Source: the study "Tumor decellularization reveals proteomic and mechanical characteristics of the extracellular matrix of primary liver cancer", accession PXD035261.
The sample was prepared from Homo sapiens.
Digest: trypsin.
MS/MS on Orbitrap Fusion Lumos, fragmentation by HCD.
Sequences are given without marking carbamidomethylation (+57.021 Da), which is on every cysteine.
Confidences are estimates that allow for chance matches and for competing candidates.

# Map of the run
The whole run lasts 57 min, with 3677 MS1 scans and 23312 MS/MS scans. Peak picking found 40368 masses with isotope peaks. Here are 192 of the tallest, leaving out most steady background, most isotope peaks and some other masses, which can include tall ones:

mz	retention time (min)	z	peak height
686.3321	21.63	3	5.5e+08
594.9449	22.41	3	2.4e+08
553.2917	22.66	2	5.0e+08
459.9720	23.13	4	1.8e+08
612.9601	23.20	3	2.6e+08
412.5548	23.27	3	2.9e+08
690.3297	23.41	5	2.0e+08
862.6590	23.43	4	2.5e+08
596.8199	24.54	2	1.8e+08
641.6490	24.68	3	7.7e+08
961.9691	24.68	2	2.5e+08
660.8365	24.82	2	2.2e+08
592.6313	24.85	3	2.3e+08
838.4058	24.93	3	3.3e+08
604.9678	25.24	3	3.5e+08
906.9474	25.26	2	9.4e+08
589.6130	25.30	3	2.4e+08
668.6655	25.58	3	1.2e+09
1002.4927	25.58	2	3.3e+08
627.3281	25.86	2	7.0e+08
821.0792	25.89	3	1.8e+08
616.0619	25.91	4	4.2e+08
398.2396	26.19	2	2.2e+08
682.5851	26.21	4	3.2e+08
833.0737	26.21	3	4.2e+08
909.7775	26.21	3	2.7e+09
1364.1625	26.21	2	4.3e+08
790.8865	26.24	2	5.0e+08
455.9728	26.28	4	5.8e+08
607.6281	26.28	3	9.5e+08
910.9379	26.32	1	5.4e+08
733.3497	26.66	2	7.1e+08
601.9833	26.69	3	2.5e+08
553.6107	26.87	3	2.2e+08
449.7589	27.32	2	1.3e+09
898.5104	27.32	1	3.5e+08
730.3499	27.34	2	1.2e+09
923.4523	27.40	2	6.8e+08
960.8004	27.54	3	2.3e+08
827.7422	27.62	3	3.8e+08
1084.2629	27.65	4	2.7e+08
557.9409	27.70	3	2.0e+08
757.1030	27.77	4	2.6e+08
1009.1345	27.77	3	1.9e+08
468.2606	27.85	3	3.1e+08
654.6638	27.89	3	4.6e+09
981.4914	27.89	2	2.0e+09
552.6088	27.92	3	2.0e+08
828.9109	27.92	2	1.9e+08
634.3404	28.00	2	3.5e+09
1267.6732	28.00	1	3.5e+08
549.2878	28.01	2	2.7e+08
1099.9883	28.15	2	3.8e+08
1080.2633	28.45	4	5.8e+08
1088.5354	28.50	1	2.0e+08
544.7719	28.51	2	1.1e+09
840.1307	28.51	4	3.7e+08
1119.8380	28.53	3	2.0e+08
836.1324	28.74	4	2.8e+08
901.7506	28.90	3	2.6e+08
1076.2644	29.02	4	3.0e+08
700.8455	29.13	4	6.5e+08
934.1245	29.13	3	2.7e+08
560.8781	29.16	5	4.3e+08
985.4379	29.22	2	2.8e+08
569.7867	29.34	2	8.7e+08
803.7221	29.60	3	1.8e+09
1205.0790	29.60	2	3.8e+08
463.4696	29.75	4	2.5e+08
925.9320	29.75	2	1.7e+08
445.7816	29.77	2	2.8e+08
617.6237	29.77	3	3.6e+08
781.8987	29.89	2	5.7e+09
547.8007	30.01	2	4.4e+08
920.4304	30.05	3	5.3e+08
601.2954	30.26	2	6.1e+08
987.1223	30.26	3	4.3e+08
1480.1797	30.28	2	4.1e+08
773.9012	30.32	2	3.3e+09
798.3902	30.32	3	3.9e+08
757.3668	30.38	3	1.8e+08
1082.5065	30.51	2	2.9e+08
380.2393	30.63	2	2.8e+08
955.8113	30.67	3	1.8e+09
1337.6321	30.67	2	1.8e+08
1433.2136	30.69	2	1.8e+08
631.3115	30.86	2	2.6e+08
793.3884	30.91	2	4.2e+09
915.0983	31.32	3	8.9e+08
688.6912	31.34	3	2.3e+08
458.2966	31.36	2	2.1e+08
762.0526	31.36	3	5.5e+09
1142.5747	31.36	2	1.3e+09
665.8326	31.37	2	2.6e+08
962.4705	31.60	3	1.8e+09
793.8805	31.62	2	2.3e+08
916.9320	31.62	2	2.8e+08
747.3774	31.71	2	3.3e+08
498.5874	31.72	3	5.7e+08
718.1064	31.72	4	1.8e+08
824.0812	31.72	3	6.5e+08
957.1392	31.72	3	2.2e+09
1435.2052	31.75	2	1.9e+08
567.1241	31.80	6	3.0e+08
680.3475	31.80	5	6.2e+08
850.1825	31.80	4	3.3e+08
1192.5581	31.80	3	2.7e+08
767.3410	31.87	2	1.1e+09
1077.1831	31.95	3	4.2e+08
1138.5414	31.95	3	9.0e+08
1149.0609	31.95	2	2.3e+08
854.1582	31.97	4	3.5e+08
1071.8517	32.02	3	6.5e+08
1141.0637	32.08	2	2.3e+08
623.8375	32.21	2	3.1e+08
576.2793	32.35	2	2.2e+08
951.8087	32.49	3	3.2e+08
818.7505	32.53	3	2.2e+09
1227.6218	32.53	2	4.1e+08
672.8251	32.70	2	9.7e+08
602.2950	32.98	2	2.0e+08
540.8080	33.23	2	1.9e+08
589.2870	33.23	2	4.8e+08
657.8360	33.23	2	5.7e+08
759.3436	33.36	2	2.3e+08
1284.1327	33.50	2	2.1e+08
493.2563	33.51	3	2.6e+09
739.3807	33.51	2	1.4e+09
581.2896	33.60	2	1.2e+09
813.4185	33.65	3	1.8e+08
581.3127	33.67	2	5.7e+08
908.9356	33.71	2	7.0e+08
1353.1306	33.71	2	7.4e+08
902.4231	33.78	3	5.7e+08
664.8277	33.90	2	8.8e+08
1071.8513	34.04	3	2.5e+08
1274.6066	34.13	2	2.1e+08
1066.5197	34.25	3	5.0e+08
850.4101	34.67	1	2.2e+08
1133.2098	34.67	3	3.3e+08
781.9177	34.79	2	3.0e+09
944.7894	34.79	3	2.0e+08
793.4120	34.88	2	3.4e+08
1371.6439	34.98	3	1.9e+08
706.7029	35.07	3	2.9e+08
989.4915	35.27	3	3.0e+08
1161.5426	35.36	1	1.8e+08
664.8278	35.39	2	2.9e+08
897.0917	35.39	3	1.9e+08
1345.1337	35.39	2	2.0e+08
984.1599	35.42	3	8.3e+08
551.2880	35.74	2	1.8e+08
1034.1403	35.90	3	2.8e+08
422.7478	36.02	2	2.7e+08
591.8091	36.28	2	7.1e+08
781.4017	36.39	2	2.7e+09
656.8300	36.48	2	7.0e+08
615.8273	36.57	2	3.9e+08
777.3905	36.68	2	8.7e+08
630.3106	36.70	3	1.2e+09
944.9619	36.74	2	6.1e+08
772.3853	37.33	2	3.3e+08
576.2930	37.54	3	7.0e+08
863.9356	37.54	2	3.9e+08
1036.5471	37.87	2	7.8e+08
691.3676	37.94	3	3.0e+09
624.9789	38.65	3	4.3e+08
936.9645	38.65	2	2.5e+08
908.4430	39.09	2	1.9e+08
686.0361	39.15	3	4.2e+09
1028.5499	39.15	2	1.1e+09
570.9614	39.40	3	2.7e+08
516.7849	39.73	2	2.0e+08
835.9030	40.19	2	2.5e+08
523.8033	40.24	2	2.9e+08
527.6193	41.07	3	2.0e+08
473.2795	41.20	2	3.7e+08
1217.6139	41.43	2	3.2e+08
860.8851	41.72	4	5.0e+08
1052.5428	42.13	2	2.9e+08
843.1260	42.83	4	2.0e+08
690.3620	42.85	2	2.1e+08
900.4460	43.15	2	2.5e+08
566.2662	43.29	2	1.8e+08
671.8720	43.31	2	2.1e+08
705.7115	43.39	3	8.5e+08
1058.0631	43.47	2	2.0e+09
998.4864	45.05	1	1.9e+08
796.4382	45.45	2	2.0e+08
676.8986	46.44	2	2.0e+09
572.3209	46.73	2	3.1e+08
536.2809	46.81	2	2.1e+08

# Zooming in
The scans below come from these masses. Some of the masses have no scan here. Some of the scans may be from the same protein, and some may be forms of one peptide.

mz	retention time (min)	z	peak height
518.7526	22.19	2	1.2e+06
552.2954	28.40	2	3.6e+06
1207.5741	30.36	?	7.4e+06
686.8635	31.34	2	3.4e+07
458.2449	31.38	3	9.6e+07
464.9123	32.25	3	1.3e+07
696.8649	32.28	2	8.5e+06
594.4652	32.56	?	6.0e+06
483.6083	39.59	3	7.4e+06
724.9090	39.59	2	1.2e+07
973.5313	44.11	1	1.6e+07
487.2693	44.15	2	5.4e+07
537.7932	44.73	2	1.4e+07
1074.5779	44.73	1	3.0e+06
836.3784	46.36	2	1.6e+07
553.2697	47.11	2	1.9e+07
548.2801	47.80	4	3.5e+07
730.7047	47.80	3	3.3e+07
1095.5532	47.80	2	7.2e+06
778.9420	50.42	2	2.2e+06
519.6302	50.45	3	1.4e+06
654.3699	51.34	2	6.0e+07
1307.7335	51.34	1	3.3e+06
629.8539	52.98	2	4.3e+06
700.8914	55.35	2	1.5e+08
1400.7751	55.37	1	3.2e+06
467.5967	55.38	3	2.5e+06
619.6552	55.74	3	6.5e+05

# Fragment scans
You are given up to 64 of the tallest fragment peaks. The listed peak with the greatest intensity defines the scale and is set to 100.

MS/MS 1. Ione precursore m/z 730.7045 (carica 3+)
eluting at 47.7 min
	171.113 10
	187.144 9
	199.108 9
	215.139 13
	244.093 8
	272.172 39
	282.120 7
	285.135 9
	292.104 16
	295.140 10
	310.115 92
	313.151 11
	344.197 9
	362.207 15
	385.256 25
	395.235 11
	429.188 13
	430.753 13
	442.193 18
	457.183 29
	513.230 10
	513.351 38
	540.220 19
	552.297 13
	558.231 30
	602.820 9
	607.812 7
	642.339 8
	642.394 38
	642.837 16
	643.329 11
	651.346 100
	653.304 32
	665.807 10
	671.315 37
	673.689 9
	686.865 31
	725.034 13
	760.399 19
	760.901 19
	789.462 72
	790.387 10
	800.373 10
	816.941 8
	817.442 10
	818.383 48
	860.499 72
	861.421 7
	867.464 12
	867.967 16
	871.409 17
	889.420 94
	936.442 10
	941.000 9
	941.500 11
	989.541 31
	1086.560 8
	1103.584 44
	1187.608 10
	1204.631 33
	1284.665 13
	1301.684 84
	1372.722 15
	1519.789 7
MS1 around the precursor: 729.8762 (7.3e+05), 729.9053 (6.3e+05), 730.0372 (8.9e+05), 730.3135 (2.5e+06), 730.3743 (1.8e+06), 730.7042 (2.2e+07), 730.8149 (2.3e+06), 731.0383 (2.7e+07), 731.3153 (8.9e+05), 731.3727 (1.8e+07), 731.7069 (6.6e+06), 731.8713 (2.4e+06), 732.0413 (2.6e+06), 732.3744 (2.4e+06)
Call: DGHFTLFAPTNEAFEKLPR [very strong]
Peak annotations: 272.172 = y2, 385.256 = y3, 513.351 = y4, 642.394 = y5, 789.462 = y6, 395.235 = y6(2+), 860.499 = y7, 430.753 = y7(2+), 989.541 = y8, 1103.584 = y9, 552.297 = y9(2+), 1204.631 = y10, 602.820 = y10(2+), 1301.684 = y11, 651.346 = y11(2+), 1372.722 = y12, 686.865 = y12(2+), 1519.789 = y13, 760.399 = y13(2+), 816.941 = y14(2+), 867.464 = y15(2+), 941.000 = y16(2+), 310.115 = b3, 457.183 = b4, 558.231 = b5, 671.315 = b6, 818.383 = b7, 889.420 = b8, 665.807 = b12(2+), 1086.560 = y9-NH3, 1187.608 = y10-NH3, 1284.665 = y11-NH3, 642.339 = y11-H2O(2+), 642.837 = y11-NH3(2+), 292.104 = b3-H2O, 540.220 = b5-H2O, 653.304 = b6-H2O, 800.373 = b7-H2O, 871.409 = b8-H2O, 282.120 = a3, 429.188 = a4, 790.387 = a7, 861.421 = a8, 725.034 = parent-NH3(3+), 171.113 = internal-PT-CO, 187.144 = internal-TL-CO, 199.108 = internal-PT, 215.139 = internal-TL, 244.093 = internal-NE, 285.135 = internal-HF, 295.140 = internal-PTN-H2O, 313.151 = internal-PTN, 344.197 = internal-FTL-H2O, 362.207 = internal-FTL, 442.193 = internal-PTNE, 513.230 = internal-PTNEA, 760.901 = y13(2+) iso1, 817.442 = y14(2+) iso1, 867.967 = y15(2+) iso1, 941.500 = y16(2+) iso1

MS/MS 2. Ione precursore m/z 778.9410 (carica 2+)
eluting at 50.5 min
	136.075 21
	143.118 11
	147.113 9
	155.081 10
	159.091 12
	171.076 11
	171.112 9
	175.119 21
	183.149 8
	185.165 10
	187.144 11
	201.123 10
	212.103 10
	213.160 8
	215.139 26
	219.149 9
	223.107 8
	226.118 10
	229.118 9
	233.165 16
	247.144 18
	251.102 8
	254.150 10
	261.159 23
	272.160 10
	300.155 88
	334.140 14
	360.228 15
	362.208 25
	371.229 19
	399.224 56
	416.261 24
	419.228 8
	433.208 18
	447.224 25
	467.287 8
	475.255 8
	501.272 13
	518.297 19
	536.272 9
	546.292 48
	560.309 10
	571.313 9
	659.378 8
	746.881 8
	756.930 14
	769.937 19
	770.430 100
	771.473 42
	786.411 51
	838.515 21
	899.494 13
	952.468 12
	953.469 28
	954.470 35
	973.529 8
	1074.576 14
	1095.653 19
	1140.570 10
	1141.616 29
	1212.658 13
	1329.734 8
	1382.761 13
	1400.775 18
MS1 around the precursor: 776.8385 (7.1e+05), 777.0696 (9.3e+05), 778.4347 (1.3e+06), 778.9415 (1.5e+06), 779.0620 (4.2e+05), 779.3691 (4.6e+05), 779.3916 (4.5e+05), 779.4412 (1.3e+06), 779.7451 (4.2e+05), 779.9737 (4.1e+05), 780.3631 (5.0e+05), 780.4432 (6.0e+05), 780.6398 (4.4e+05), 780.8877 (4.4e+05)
Call: RAAAITSDILEALGR [very strong]
Peak annotations: 175.119 = y1, 416.261 = y4, 771.473 = y7, 973.529 = y9, 1074.576 = y10, 1329.734 = y13, 1400.775 = y14, 786.411 = b8, 899.494 = b9, 1141.616 = b11, 571.313 = b11(2+), 1212.658 = b12, 1382.761 = b14, 769.937 = parent-H2O(2+), 770.430 = parent-NH3(2+)

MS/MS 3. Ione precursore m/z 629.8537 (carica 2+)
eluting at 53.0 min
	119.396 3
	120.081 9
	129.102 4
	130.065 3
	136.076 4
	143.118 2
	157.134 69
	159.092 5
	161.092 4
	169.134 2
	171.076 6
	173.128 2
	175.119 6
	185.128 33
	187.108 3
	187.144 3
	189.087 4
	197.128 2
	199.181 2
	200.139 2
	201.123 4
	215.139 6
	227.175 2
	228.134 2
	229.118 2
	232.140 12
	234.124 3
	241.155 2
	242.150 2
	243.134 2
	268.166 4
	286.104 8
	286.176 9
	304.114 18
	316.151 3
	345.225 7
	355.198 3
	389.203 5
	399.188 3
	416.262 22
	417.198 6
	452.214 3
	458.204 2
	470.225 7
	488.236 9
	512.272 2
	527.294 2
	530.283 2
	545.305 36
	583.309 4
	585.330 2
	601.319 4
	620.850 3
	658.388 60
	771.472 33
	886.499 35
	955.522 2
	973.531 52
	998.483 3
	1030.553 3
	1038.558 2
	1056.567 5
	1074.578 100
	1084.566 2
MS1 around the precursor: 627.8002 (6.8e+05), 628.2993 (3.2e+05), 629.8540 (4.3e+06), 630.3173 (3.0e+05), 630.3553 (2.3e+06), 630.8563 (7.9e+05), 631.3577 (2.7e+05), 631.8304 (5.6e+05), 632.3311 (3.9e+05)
Relative to scan 2, this peptide measures about 298.17 Da lighter. Recurring here: that scan's y1, y4, y7, y9 and y10. Shifted by that mass: that scan's b8 to 488.236 (b5 here), b9 to 601.319 (b6 here).
Call: AITSDILEALGR [very strong]
Peak annotations: 175.119 = y1, 232.140 = y2, 345.225 = y3, 416.262 = y4, 545.305 = y5, 658.388 = y6, 771.472 = y7, 886.499 = y8, 973.531 = y9, 1074.578 = y10, 185.128 = b2, 286.176 = b3, 488.236 = b5, 601.319 = b6, 527.294 = y5-H2O, 955.522 = y9-H2O, 1056.567 = y10-H2O, 585.330 = y11-H2O(2+), 268.166 = b3-H2O, 355.198 = b4-H2O, 470.225 = b5-H2O, 583.309 = b6-H2O, 157.134 = a2, 620.850 = parent-H2O(2+), 161.092 = internal-TS-CO, 171.076 = internal-TS-H2O, 187.144 = internal-IT-CO, 189.087 = internal-TS, 197.128 = internal-IT-H2O, 199.181 = internal-IL-CO, 201.123 = internal-DI-CO, 215.139 = internal-IT, 227.175 = internal-IL, 229.118 = internal-DI, 242.150 = internal-ALG, 243.134 = internal-LE, 286.104 = internal-TSD-H2O, 304.114 = internal-TSD, 316.151 = internal-SDI, 417.198 = internal-ITSD

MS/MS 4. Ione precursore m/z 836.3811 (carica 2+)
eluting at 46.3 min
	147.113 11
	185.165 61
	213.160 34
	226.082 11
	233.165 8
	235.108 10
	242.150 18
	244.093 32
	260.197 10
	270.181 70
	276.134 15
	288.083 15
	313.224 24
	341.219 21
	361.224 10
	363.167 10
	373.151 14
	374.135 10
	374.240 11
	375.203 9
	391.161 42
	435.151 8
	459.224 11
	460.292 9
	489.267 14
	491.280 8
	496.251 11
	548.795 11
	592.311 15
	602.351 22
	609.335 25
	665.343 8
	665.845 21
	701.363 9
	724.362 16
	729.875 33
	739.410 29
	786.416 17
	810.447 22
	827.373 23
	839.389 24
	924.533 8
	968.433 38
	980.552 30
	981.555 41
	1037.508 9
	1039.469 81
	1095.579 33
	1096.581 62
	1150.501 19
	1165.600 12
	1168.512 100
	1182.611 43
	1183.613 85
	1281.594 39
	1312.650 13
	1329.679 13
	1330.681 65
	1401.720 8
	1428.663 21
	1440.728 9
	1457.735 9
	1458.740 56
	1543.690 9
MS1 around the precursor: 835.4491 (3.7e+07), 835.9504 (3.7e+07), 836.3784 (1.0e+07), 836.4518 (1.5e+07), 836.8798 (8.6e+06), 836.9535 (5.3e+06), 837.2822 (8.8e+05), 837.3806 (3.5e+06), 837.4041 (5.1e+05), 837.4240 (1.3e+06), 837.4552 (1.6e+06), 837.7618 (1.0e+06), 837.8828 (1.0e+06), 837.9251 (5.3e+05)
Call: QDFIEAEDDLSSFR [very strong]
Peak annotations: 496.251 = y4, 609.335 = y5, 724.362 = y6, 839.389 = y7, 968.433 = y8, 1039.469 = y9, 1168.512 = y10, 1281.594 = y11, 1428.663 = y12, 1543.690 = y13, 244.093 = b2, 391.161 = b3, 592.311 = y5-NH3, 1150.501 = y10-H2O, 226.082 = b2-H2O, 373.151 = b3-H2O, 374.135 = b3-NH3, 363.167 = a3, 827.373 = parent-H2O(2+)

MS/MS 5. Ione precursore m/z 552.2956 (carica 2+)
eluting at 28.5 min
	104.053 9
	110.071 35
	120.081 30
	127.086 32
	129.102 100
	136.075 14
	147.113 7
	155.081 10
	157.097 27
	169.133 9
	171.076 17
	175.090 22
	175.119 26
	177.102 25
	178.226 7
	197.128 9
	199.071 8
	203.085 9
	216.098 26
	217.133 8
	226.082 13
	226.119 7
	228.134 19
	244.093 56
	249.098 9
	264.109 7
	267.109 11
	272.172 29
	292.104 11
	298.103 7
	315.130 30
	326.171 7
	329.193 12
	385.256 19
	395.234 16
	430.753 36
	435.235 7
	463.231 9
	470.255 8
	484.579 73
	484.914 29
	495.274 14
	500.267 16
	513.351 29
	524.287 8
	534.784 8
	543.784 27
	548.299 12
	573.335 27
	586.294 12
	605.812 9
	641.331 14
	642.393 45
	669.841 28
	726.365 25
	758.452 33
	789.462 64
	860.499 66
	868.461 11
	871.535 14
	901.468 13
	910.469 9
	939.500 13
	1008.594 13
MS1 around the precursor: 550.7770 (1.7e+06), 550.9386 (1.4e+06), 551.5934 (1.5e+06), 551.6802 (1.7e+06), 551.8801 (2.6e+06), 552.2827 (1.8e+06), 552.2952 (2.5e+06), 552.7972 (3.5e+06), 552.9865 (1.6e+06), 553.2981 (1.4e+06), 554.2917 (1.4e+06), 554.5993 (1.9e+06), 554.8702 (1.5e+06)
Relative to scan 1, the neutral mass is about 1086.52 Da lighter. Shared peaks include scan 1's y2, y3, y4, y5, y6, y6(2+), y7 and y7(2+).
Call: NEAFEKLPR [very strong]
Peak annotations: 175.119 = y1, 272.172 = y2, 385.256 = y3, 513.351 = y4, 642.393 = y5, 789.462 = y6, 395.234 = y6(2+), 860.499 = y7, 430.753 = y7(2+), 495.274 = y8(2+), 244.093 = b2, 315.130 = b3, 226.082 = b2-H2O, 298.103 = b3-NH3, 216.098 = a2, 543.784 = parent-NH3(2+), 120.081 = immonium F

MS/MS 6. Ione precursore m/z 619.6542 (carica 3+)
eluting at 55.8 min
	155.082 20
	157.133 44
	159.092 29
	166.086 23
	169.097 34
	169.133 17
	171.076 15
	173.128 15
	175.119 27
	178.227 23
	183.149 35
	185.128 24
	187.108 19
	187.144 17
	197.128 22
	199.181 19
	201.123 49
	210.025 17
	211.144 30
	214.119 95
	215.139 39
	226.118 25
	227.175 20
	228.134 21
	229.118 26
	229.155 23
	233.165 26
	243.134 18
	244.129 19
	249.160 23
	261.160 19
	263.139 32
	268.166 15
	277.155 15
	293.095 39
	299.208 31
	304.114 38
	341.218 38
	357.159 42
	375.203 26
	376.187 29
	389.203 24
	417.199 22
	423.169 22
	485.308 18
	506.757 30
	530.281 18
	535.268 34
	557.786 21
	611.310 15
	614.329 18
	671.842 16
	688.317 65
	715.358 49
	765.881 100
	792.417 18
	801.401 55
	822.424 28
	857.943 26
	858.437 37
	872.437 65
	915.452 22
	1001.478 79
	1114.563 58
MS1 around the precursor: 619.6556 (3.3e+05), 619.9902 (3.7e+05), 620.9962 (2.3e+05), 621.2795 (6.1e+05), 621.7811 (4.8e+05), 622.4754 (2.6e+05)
Call: AAAITSDILEALGRDGHF [very strong]
Peak annotations: 166.086 = y1, 688.317 = y6, 801.401 = y7, 872.437 = y8, 1001.478 = y9, 1114.563 = y10, 557.786 = y10(2+), 614.329 = y11(2+), 671.842 = y12(2+), 715.358 = y13(2+), 765.881 = y14(2+), 822.424 = y15(2+), 857.943 = y16(2+), 214.119 = b3, 304.114 = internal-TSD, 417.199 = internal-ITSD, 858.437 = y16(2+) iso1

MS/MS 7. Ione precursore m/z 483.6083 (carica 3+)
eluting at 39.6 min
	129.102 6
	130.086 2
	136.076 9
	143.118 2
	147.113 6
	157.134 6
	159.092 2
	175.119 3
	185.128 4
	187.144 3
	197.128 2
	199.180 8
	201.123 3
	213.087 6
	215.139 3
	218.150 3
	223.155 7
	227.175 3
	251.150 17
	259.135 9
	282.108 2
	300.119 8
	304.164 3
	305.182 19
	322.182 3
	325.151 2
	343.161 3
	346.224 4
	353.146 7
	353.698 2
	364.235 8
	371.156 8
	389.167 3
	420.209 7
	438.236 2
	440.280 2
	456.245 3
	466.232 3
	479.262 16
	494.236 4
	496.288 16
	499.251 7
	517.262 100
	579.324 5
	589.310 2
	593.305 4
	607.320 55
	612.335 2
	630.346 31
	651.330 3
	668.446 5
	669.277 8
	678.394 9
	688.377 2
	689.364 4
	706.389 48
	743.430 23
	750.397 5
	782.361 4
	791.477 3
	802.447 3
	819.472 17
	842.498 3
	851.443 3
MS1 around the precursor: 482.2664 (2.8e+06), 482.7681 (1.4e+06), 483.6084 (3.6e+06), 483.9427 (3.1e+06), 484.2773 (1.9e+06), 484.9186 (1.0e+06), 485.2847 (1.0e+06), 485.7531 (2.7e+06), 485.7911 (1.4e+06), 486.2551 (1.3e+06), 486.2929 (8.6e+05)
Call: HLIDQVLIPDSAK [very strong]
Peak annotations: 147.113 = y1, 218.150 = y2, 305.182 = y3, 420.209 = y4, 517.262 = y5, 259.135 = y5(2+), 630.346 = y6, 743.430 = y7, 842.498 = y8, 251.150 = b2, 364.235 = b3, 479.262 = b4, 607.320 = b5, 304.164 = b5(2+), 706.389 = b6, 353.698 = b6(2+), 819.472 = b7, 129.102 = y1-H2O, 130.086 = y1-NH3, 201.123 = y2-NH3, 499.251 = y5-H2O, 612.335 = y6-H2O, 346.224 = b3-H2O, 589.310 = b5-H2O, 688.377 = b6-H2O, 689.364 = b6-NH3, 802.447 = b7-NH3, 223.155 = a2, 579.324 = a5, 678.394 = a6, 791.477 = a7, 199.180 = internal-LI-CO, 213.087 = internal-PD, 227.175 = internal-LI, 282.108 = internal-PDS-H2O, 300.119 = internal-PDS, 343.161 = internal-DQV, 371.156 = internal-PDSA, 456.245 = internal-IDQV

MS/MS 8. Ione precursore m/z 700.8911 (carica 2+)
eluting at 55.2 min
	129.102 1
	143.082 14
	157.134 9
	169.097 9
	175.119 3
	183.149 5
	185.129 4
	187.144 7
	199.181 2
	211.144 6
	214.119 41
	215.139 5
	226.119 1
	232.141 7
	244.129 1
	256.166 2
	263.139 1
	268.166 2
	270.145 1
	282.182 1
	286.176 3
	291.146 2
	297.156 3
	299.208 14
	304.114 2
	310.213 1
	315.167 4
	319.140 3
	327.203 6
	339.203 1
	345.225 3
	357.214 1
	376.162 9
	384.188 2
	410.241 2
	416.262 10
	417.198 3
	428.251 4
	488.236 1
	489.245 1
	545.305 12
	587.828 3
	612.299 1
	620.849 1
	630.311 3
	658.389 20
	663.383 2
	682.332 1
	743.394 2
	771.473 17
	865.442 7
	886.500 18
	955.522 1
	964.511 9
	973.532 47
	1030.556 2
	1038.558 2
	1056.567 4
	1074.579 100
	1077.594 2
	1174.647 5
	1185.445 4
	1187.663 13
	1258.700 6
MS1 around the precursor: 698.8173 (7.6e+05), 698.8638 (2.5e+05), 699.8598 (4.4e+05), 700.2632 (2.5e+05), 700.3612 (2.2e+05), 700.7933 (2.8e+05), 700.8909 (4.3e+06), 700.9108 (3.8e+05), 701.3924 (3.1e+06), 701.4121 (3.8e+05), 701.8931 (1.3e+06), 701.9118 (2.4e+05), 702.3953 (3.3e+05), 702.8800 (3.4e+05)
Against scan 3, the neutral mass is about 142.07 Da heavier. Shared peaks include scan 3's y3, y4, y5, y6, y7, y8, y9 and y10. Shifted by that mass: that scan's b2 to 327.203 (b4 here), b3 to 428.251 (b5 here), b5 to 630.311 (b7 here), b6 to 743.394 (b8 here).
Call: AAAITSDILEALGR [very strong]
Peak annotations: 175.119 = y1, 232.141 = y2, 345.225 = y3, 416.262 = y4, 545.305 = y5, 658.389 = y6, 771.473 = y7, 886.500 = y8, 973.532 = y9, 1074.579 = y10, 1187.663 = y11, 1258.700 = y12, 143.082 = b2, 214.119 = b3, 327.203 = b4, 428.251 = b5, 630.311 = b7, 743.394 = b8, 1056.567 = b11, 955.522 = y9-H2O, 620.849 = y12-H2O(2+), 410.241 = b5-H2O, 612.299 = b7-H2O, 299.208 = a4, 157.134 = internal-AI-CO, 185.129 = internal-AI, 187.144 = internal-IT-CO, 215.139 = internal-IT, 256.166 = internal-AAI, 268.166 = internal-AIT-H2O, 286.176 = internal-AIT, 304.114 = internal-TSD, 357.214 = internal-AAIT, 417.198 = internal-ITSD

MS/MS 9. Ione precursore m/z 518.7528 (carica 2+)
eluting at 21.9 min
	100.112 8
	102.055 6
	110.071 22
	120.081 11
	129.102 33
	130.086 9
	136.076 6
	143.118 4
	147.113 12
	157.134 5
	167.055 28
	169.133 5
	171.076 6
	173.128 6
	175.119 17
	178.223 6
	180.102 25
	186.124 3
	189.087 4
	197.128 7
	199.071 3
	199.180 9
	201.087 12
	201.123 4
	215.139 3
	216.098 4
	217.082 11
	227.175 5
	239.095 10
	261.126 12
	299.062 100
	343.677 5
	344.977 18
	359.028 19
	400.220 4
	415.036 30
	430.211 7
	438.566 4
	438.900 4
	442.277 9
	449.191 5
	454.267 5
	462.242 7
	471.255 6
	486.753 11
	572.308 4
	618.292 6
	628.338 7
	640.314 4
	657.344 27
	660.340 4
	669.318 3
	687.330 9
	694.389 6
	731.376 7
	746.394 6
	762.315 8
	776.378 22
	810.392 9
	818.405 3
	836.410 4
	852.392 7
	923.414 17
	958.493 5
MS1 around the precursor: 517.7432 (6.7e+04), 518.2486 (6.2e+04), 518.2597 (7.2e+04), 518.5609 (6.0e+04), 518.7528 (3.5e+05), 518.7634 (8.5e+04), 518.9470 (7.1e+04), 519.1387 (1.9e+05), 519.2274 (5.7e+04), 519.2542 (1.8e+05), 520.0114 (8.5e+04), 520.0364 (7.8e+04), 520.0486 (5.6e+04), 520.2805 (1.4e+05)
Call: IM[+15.9949]GDKVASEA [strong]
Peak annotations: 776.378 = y8, 923.414 = y9, 261.126 = b2, 660.340 = b6, 731.376 = b7, 818.405 = b8, 201.087 = y2-H2O, 197.128 = b2-CH4SO, 486.753 = parent-CH4SO(2+), 102.055 = immonium E

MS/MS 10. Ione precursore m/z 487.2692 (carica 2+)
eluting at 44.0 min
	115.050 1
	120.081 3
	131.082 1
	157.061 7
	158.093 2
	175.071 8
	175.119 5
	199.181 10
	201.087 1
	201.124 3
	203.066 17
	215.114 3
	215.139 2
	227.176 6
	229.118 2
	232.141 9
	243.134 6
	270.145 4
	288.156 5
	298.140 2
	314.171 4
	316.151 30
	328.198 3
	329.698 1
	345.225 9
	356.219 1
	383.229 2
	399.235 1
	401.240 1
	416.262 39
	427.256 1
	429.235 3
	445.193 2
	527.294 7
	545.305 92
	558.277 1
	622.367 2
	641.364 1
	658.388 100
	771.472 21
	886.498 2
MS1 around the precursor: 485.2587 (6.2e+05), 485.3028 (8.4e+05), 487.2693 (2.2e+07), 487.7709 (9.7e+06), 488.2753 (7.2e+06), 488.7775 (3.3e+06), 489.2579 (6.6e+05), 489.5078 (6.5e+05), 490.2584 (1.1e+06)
Relative to scan 3, the neutral mass is about 285.17 Da lighter. The peaks in common include that scan's y1, y2, y3, y4, y5, y6, y7 and y8. Shifted by that mass: scan 3's b5 to 203.066 (b2 here), b6 to 316.151 (b3 here).
Call: SDILEALGR [very strong]
Peak annotations: 175.119 = y1, 232.141 = y2, 345.225 = y3, 416.262 = y4, 545.305 = y5, 658.388 = y6, 329.698 = y6(2+), 771.472 = y7, 886.498 = y8, 203.066 = b2, 316.151 = b3, 429.235 = b4, 558.277 = b5, 158.093 = y1-NH3, 215.114 = y2-NH3, 328.198 = y3-NH3, 399.235 = y4-NH3, 527.294 = y5-H2O, 641.364 = y6-NH3, 298.140 = b3-H2O, 175.071 = a2, 288.156 = a3, 401.240 = a4, 199.181 = internal-IL-CO, 201.087 = internal-EA, 201.124 = internal-DI-CO, 215.139 = internal-LE-CO, 227.176 = internal-IL, 229.118 = internal-DI, 243.134 = internal-LE, 314.171 = internal-LEA, 356.219 = internal-ILE, 427.256 = internal-ILEA

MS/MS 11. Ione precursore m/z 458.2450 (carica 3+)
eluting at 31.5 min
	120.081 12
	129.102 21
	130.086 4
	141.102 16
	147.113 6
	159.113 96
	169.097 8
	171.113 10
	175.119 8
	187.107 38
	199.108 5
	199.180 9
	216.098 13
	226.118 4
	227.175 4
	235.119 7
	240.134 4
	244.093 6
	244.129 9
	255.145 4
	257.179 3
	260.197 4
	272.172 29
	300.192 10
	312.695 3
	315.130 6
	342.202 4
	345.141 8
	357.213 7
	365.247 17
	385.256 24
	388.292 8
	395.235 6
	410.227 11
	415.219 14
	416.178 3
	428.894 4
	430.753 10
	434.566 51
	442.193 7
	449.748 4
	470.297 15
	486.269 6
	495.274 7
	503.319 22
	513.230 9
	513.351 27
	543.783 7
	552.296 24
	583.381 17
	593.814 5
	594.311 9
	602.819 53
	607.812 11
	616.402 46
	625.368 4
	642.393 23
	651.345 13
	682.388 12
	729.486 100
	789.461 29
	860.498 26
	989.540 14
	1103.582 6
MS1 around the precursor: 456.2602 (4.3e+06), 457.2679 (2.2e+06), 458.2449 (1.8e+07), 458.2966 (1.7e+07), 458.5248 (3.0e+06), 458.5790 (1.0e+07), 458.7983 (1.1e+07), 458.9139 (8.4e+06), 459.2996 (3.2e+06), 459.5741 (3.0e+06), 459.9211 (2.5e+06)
Compared with scan 5, the neutral mass is about 269.14 Da heavier. Shared peaks include that scan's y3, y4, y5, y6, y6(2+), y7, y7(2+) and y8(2+). Shifted by that mass: scan 5's b2 to 513.230 (b5 here).
Call: APTNEAFEKLPR [very strong]
Peak annotations: 175.119 = y1, 272.172 = y2, 385.256 = y3, 513.351 = y4, 257.179 = y4(2+), 642.393 = y5, 789.461 = y6, 395.235 = y6(2+), 860.498 = y7, 430.753 = y7(2+), 989.540 = y8, 495.274 = y8(2+), 1103.582 = y9, 552.296 = y9(2+), 602.819 = y10(2+), 651.345 = y11(2+), 434.566 = y11(3+), 169.097 = b2, 513.230 = b5, 255.145 = y2-NH3, 625.368 = y5-NH3, 312.695 = y5-H2O(2+), 486.269 = y8-H2O(2+), 543.783 = y9-NH3(2+), 593.814 = y10-H2O(2+), 594.311 = y10-NH3(2+), 141.102 = a2, 315.130 = internal-NEA, 345.141 = internal-TNE, 416.178 = internal-TNEA, 442.193 = internal-PTNE, 120.081 = immonium F

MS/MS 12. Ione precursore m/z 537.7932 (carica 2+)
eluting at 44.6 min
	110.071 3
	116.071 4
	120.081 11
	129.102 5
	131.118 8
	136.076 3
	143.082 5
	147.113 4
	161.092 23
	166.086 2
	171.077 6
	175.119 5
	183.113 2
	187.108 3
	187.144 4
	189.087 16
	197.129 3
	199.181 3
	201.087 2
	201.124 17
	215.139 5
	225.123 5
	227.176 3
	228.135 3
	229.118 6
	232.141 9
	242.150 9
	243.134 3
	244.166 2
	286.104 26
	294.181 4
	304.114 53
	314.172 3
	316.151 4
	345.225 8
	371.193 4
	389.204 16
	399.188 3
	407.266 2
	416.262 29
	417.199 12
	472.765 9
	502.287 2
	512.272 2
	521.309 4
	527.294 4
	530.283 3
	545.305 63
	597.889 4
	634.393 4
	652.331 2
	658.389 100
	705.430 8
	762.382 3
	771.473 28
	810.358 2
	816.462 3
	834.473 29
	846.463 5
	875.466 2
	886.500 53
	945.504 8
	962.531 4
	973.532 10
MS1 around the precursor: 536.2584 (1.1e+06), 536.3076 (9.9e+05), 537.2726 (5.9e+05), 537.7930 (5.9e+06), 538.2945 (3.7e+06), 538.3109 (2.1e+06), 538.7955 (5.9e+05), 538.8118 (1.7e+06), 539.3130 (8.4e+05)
Relative to scan 10, the neutral mass is about 101.05 Da heavier. Recurring here: that scan's y1, y2, y3, y4, y5, y6, y7 and y8. Moved by the same mass: scan 10's b2 to 304.114 (b3 here), b3 to 417.199 (b4 here), b4 to 530.283 (b5 here).
Call: TSDILEALGR [very strong]
Peak annotations: 175.119 = y1, 232.141 = y2, 345.225 = y3, 416.262 = y4, 545.305 = y5, 658.389 = y6, 771.473 = y7, 886.500 = y8, 973.532 = y9, 189.087 = b2, 304.114 = b3, 417.199 = b4, 530.283 = b5, 527.294 = y5-H2O, 171.077 = b2-H2O, 286.104 = b3-H2O, 399.188 = b4-H2O, 512.272 = b5-H2O, 161.092 = a2, 389.204 = a4, 502.287 = a5, 199.181 = internal-IL-CO, 201.087 = internal-EA, 201.124 = internal-DI-CO, 215.139 = internal-LE-CO, 225.123 = internal-LE-H2O, 227.176 = internal-IL, 229.118 = internal-DI, 242.150 = internal-ALG, 243.134 = internal-LE, 314.172 = internal-LEA, 316.151 = internal-SDI, 371.193 = internal-EALG

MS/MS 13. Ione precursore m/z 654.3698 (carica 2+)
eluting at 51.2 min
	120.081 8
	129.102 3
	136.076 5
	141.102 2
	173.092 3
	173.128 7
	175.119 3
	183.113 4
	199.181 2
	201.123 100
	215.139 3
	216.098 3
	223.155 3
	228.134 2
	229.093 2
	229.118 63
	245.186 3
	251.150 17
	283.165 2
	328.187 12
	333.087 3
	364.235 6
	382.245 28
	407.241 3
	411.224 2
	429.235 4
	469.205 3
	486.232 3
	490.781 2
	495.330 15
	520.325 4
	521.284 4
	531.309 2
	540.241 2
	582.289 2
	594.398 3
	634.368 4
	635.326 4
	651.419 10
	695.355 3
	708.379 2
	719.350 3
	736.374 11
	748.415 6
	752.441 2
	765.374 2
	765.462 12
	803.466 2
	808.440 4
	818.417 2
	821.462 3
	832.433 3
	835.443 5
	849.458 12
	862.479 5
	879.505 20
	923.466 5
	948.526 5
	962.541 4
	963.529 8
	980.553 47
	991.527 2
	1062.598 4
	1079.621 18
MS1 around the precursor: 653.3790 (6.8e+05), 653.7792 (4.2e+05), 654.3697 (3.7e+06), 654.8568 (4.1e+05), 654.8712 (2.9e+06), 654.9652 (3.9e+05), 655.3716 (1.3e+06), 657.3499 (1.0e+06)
Call: DIVTNNGVIHLI [very strong]
Peak annotations: 245.186 = y2, 382.245 = y3, 495.330 = y4, 594.398 = y5, 651.419 = y6, 765.462 = y7, 879.505 = y8, 980.553 = y9, 490.781 = y9(2+), 1079.621 = y10, 229.118 = b2, 328.187 = b3, 429.235 = b4, 364.235 = y3-H2O, 862.479 = y8-NH3, 962.541 = y9-H2O, 963.529 = y9-NH3, 1062.598 = y10-NH3, 531.309 = y10-H2O(2+), 411.224 = b4-H2O, 201.123 = a2, 216.098 = internal-TN, 223.155 = internal-IH-CO, 229.093 = internal-NN, 251.150 = internal-IH, 407.241 = internal-GVIH

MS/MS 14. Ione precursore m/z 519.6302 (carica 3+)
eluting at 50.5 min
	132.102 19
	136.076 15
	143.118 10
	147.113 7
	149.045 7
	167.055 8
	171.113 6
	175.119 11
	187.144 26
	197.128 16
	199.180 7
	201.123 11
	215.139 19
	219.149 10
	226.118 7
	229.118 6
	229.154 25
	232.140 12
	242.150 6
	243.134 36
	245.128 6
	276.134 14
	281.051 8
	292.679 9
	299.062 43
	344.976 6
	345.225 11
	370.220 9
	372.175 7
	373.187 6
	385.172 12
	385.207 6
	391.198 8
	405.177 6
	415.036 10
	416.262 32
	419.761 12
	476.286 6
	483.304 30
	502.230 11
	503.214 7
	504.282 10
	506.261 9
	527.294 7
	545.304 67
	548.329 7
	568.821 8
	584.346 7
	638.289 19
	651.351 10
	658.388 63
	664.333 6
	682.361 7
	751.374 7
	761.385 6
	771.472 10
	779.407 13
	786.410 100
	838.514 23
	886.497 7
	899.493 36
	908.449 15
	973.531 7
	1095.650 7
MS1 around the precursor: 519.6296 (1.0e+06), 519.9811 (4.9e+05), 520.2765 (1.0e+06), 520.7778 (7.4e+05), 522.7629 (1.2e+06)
Same neutral mass as scan 2, at another charge and at about the same time. The peaks in common include scan 2's b8, b9, y1, y4, y7 and y9.
Call: RAAAITSDILEALGR [very strong]
Peak annotations: 175.119 = y1, 232.140 = y2, 345.225 = y3, 416.262 = y4, 545.304 = y5, 658.388 = y6, 771.472 = y7, 886.497 = y8, 973.531 = y9, 370.220 = b4, 483.304 = b5, 584.346 = b6, 292.679 = b6(2+), 786.410 = b8, 899.493 = b9, 527.294 = y5-H2O, 143.118 = internal-LG-CO, 171.113 = internal-LG, 187.144 = internal-IT-CO, 197.128 = internal-IT-H2O, 201.123 = internal-DI-CO, 215.139 = internal-IT, 229.118 = internal-DI, 242.150 = internal-ALG, 243.134 = internal-LE

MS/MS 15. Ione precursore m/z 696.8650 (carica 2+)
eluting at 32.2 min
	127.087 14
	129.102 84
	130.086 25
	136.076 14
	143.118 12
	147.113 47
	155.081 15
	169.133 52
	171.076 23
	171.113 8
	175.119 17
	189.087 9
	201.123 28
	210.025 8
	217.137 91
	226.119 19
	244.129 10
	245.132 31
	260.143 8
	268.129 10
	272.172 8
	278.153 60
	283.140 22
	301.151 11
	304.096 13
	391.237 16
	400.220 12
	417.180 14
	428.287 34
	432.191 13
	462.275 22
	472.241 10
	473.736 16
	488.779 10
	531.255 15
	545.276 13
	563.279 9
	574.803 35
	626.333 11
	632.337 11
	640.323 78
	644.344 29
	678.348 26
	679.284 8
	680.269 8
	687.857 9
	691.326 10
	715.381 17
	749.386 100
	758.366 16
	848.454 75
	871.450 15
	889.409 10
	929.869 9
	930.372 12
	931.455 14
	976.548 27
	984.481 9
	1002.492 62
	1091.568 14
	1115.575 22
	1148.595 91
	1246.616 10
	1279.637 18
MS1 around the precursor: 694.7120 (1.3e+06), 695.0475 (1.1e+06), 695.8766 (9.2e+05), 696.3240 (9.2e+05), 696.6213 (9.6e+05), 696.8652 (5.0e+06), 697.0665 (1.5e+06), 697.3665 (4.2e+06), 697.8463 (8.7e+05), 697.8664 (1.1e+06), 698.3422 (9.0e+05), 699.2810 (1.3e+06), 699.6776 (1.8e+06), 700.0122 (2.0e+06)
Call: IMGDKVASEALMK [very strong]
Peak annotations: 147.113 = y1, 278.153 = y2, 391.237 = y3, 462.275 = y4, 678.348 = y6, 749.386 = y7, 848.454 = y8, 976.548 = y9, 488.779 = y9(2+), 1091.568 = y10, 1148.595 = y11, 574.803 = y11(2+), 1279.637 = y12, 640.323 = y12(2+), 245.132 = b2, 417.180 = b4, 545.276 = b5, 644.344 = b6, 715.381 = b7, 931.455 = b9, 1002.492 = b10, 1115.575 = b11, 1246.616 = b12, 129.102 = y1-H2O, 130.086 = y1-NH3, 260.143 = y2-H2O, 626.333 = b6-H2O, 984.481 = b10-H2O, 217.137 = a2, 687.857 = parent-H2O(2+), 143.118 = internal-VA-CO, 171.113 = internal-VA, 244.129 = internal-DK, 301.151 = internal-GDK, 304.096 = internal-MGD, 400.220 = internal-GDKV, 432.191 = internal-MGDK

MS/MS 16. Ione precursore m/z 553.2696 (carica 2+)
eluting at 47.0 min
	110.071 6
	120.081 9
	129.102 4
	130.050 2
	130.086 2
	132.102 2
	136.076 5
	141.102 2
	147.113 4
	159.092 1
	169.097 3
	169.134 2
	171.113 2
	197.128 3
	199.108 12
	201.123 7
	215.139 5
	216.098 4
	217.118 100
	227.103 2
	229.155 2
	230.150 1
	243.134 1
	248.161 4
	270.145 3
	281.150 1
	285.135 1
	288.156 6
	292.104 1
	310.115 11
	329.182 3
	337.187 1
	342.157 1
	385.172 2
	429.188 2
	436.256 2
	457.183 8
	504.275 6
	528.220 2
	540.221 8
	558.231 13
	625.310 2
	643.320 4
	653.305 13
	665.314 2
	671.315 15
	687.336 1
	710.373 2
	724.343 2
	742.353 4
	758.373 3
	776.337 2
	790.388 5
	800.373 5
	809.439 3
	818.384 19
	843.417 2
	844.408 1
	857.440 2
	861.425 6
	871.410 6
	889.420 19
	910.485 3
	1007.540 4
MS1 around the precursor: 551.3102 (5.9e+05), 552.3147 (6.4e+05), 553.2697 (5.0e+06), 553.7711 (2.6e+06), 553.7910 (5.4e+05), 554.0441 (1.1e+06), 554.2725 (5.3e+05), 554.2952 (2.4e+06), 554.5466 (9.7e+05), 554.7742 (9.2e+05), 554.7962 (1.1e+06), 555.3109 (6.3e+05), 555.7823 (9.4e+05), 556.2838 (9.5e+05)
Compared with scan 1, the neutral mass is about 1084.57 Da lighter. Recurring here: that scan's b3, b4, b5, b6, b7 and b8. Moved by the same mass: that scan's y11 to 217.118 (y2 here), y12 to 288.156 (y3 here).
Call: DGHFTLFAPT [very strong]
Peak annotations: 217.118 = y2, 288.156 = y3, 310.115 = b3, 457.183 = b4, 558.231 = b5, 671.315 = b6, 818.384 = b7, 889.420 = b8, 199.108 = y2-H2O, 270.145 = y3-H2O, 292.104 = b3-H2O, 540.221 = b5-H2O, 653.305 = b6-H2O, 800.373 = b7-H2O, 871.410 = b8-H2O, 429.188 = a4, 643.320 = a6, 790.388 = a7, 861.425 = a8, 141.102 = internal-AP-CO, 169.097 = internal-AP, 197.128 = internal-TL-H2O, 215.139 = internal-TL, 285.135 = internal-HF, 342.157 = internal-GHF, 110.071 = immonium H, 120.081 = immonium F

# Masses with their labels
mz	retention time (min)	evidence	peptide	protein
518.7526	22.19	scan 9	IM[+15.9949]GDKVASEA	POSTN
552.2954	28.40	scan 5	NEAFEKLPR	POSTN
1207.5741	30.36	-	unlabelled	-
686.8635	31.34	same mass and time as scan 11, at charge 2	APTNEAFEKLPR	POSTN
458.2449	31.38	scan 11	APTNEAFEKLPR	POSTN
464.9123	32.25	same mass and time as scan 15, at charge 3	IMGDKVASEALMK	POSTN
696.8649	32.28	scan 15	IMGDKVASEALMK	POSTN
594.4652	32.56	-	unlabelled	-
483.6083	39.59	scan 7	HLIDQVLIPDSAK	POSTN
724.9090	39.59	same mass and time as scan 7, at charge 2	HLIDQVLIPDSAK	POSTN
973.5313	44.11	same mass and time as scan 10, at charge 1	SDILEALGR	POSTN
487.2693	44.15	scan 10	SDILEALGR	POSTN
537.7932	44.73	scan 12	TSDILEALGR	POSTN
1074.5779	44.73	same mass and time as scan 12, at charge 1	TSDILEALGR	POSTN
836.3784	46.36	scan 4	QDFIEAEDDLSSFR	POSTN
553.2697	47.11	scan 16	DGHFTLFAPT	POSTN
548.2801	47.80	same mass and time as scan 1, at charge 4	DGHFTLFAPTNEAFEKLPR	POSTN
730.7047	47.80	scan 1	DGHFTLFAPTNEAFEKLPR	POSTN
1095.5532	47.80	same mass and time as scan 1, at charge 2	DGHFTLFAPTNEAFEKLPR	POSTN
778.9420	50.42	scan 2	RAAAITSDILEALGR	POSTN
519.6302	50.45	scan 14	RAAAITSDILEALGR	POSTN
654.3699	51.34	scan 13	DIVTNNGVIHLI	POSTN
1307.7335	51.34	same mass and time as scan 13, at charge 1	DIVTNNGVIHLI	POSTN
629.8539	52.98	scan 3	AITSDILEALGR	POSTN
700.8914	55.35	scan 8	AAAITSDILEALGR	POSTN
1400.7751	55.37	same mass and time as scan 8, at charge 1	AAAITSDILEALGR	POSTN
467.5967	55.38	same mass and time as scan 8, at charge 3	AAAITSDILEALGR	POSTN
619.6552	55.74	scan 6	AAAITSDILEALGRDGHF	POSTN

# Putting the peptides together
- Scans 1, 2, 3, 4, 5, 6, 7, 8, 9, 10, 11, 12, 13, 14, 15 and 16: 15 peptides of Periostin (POSTN, Q15063). These scans cover residues 238-284, 290-302 and 350-371 of its 836 residues.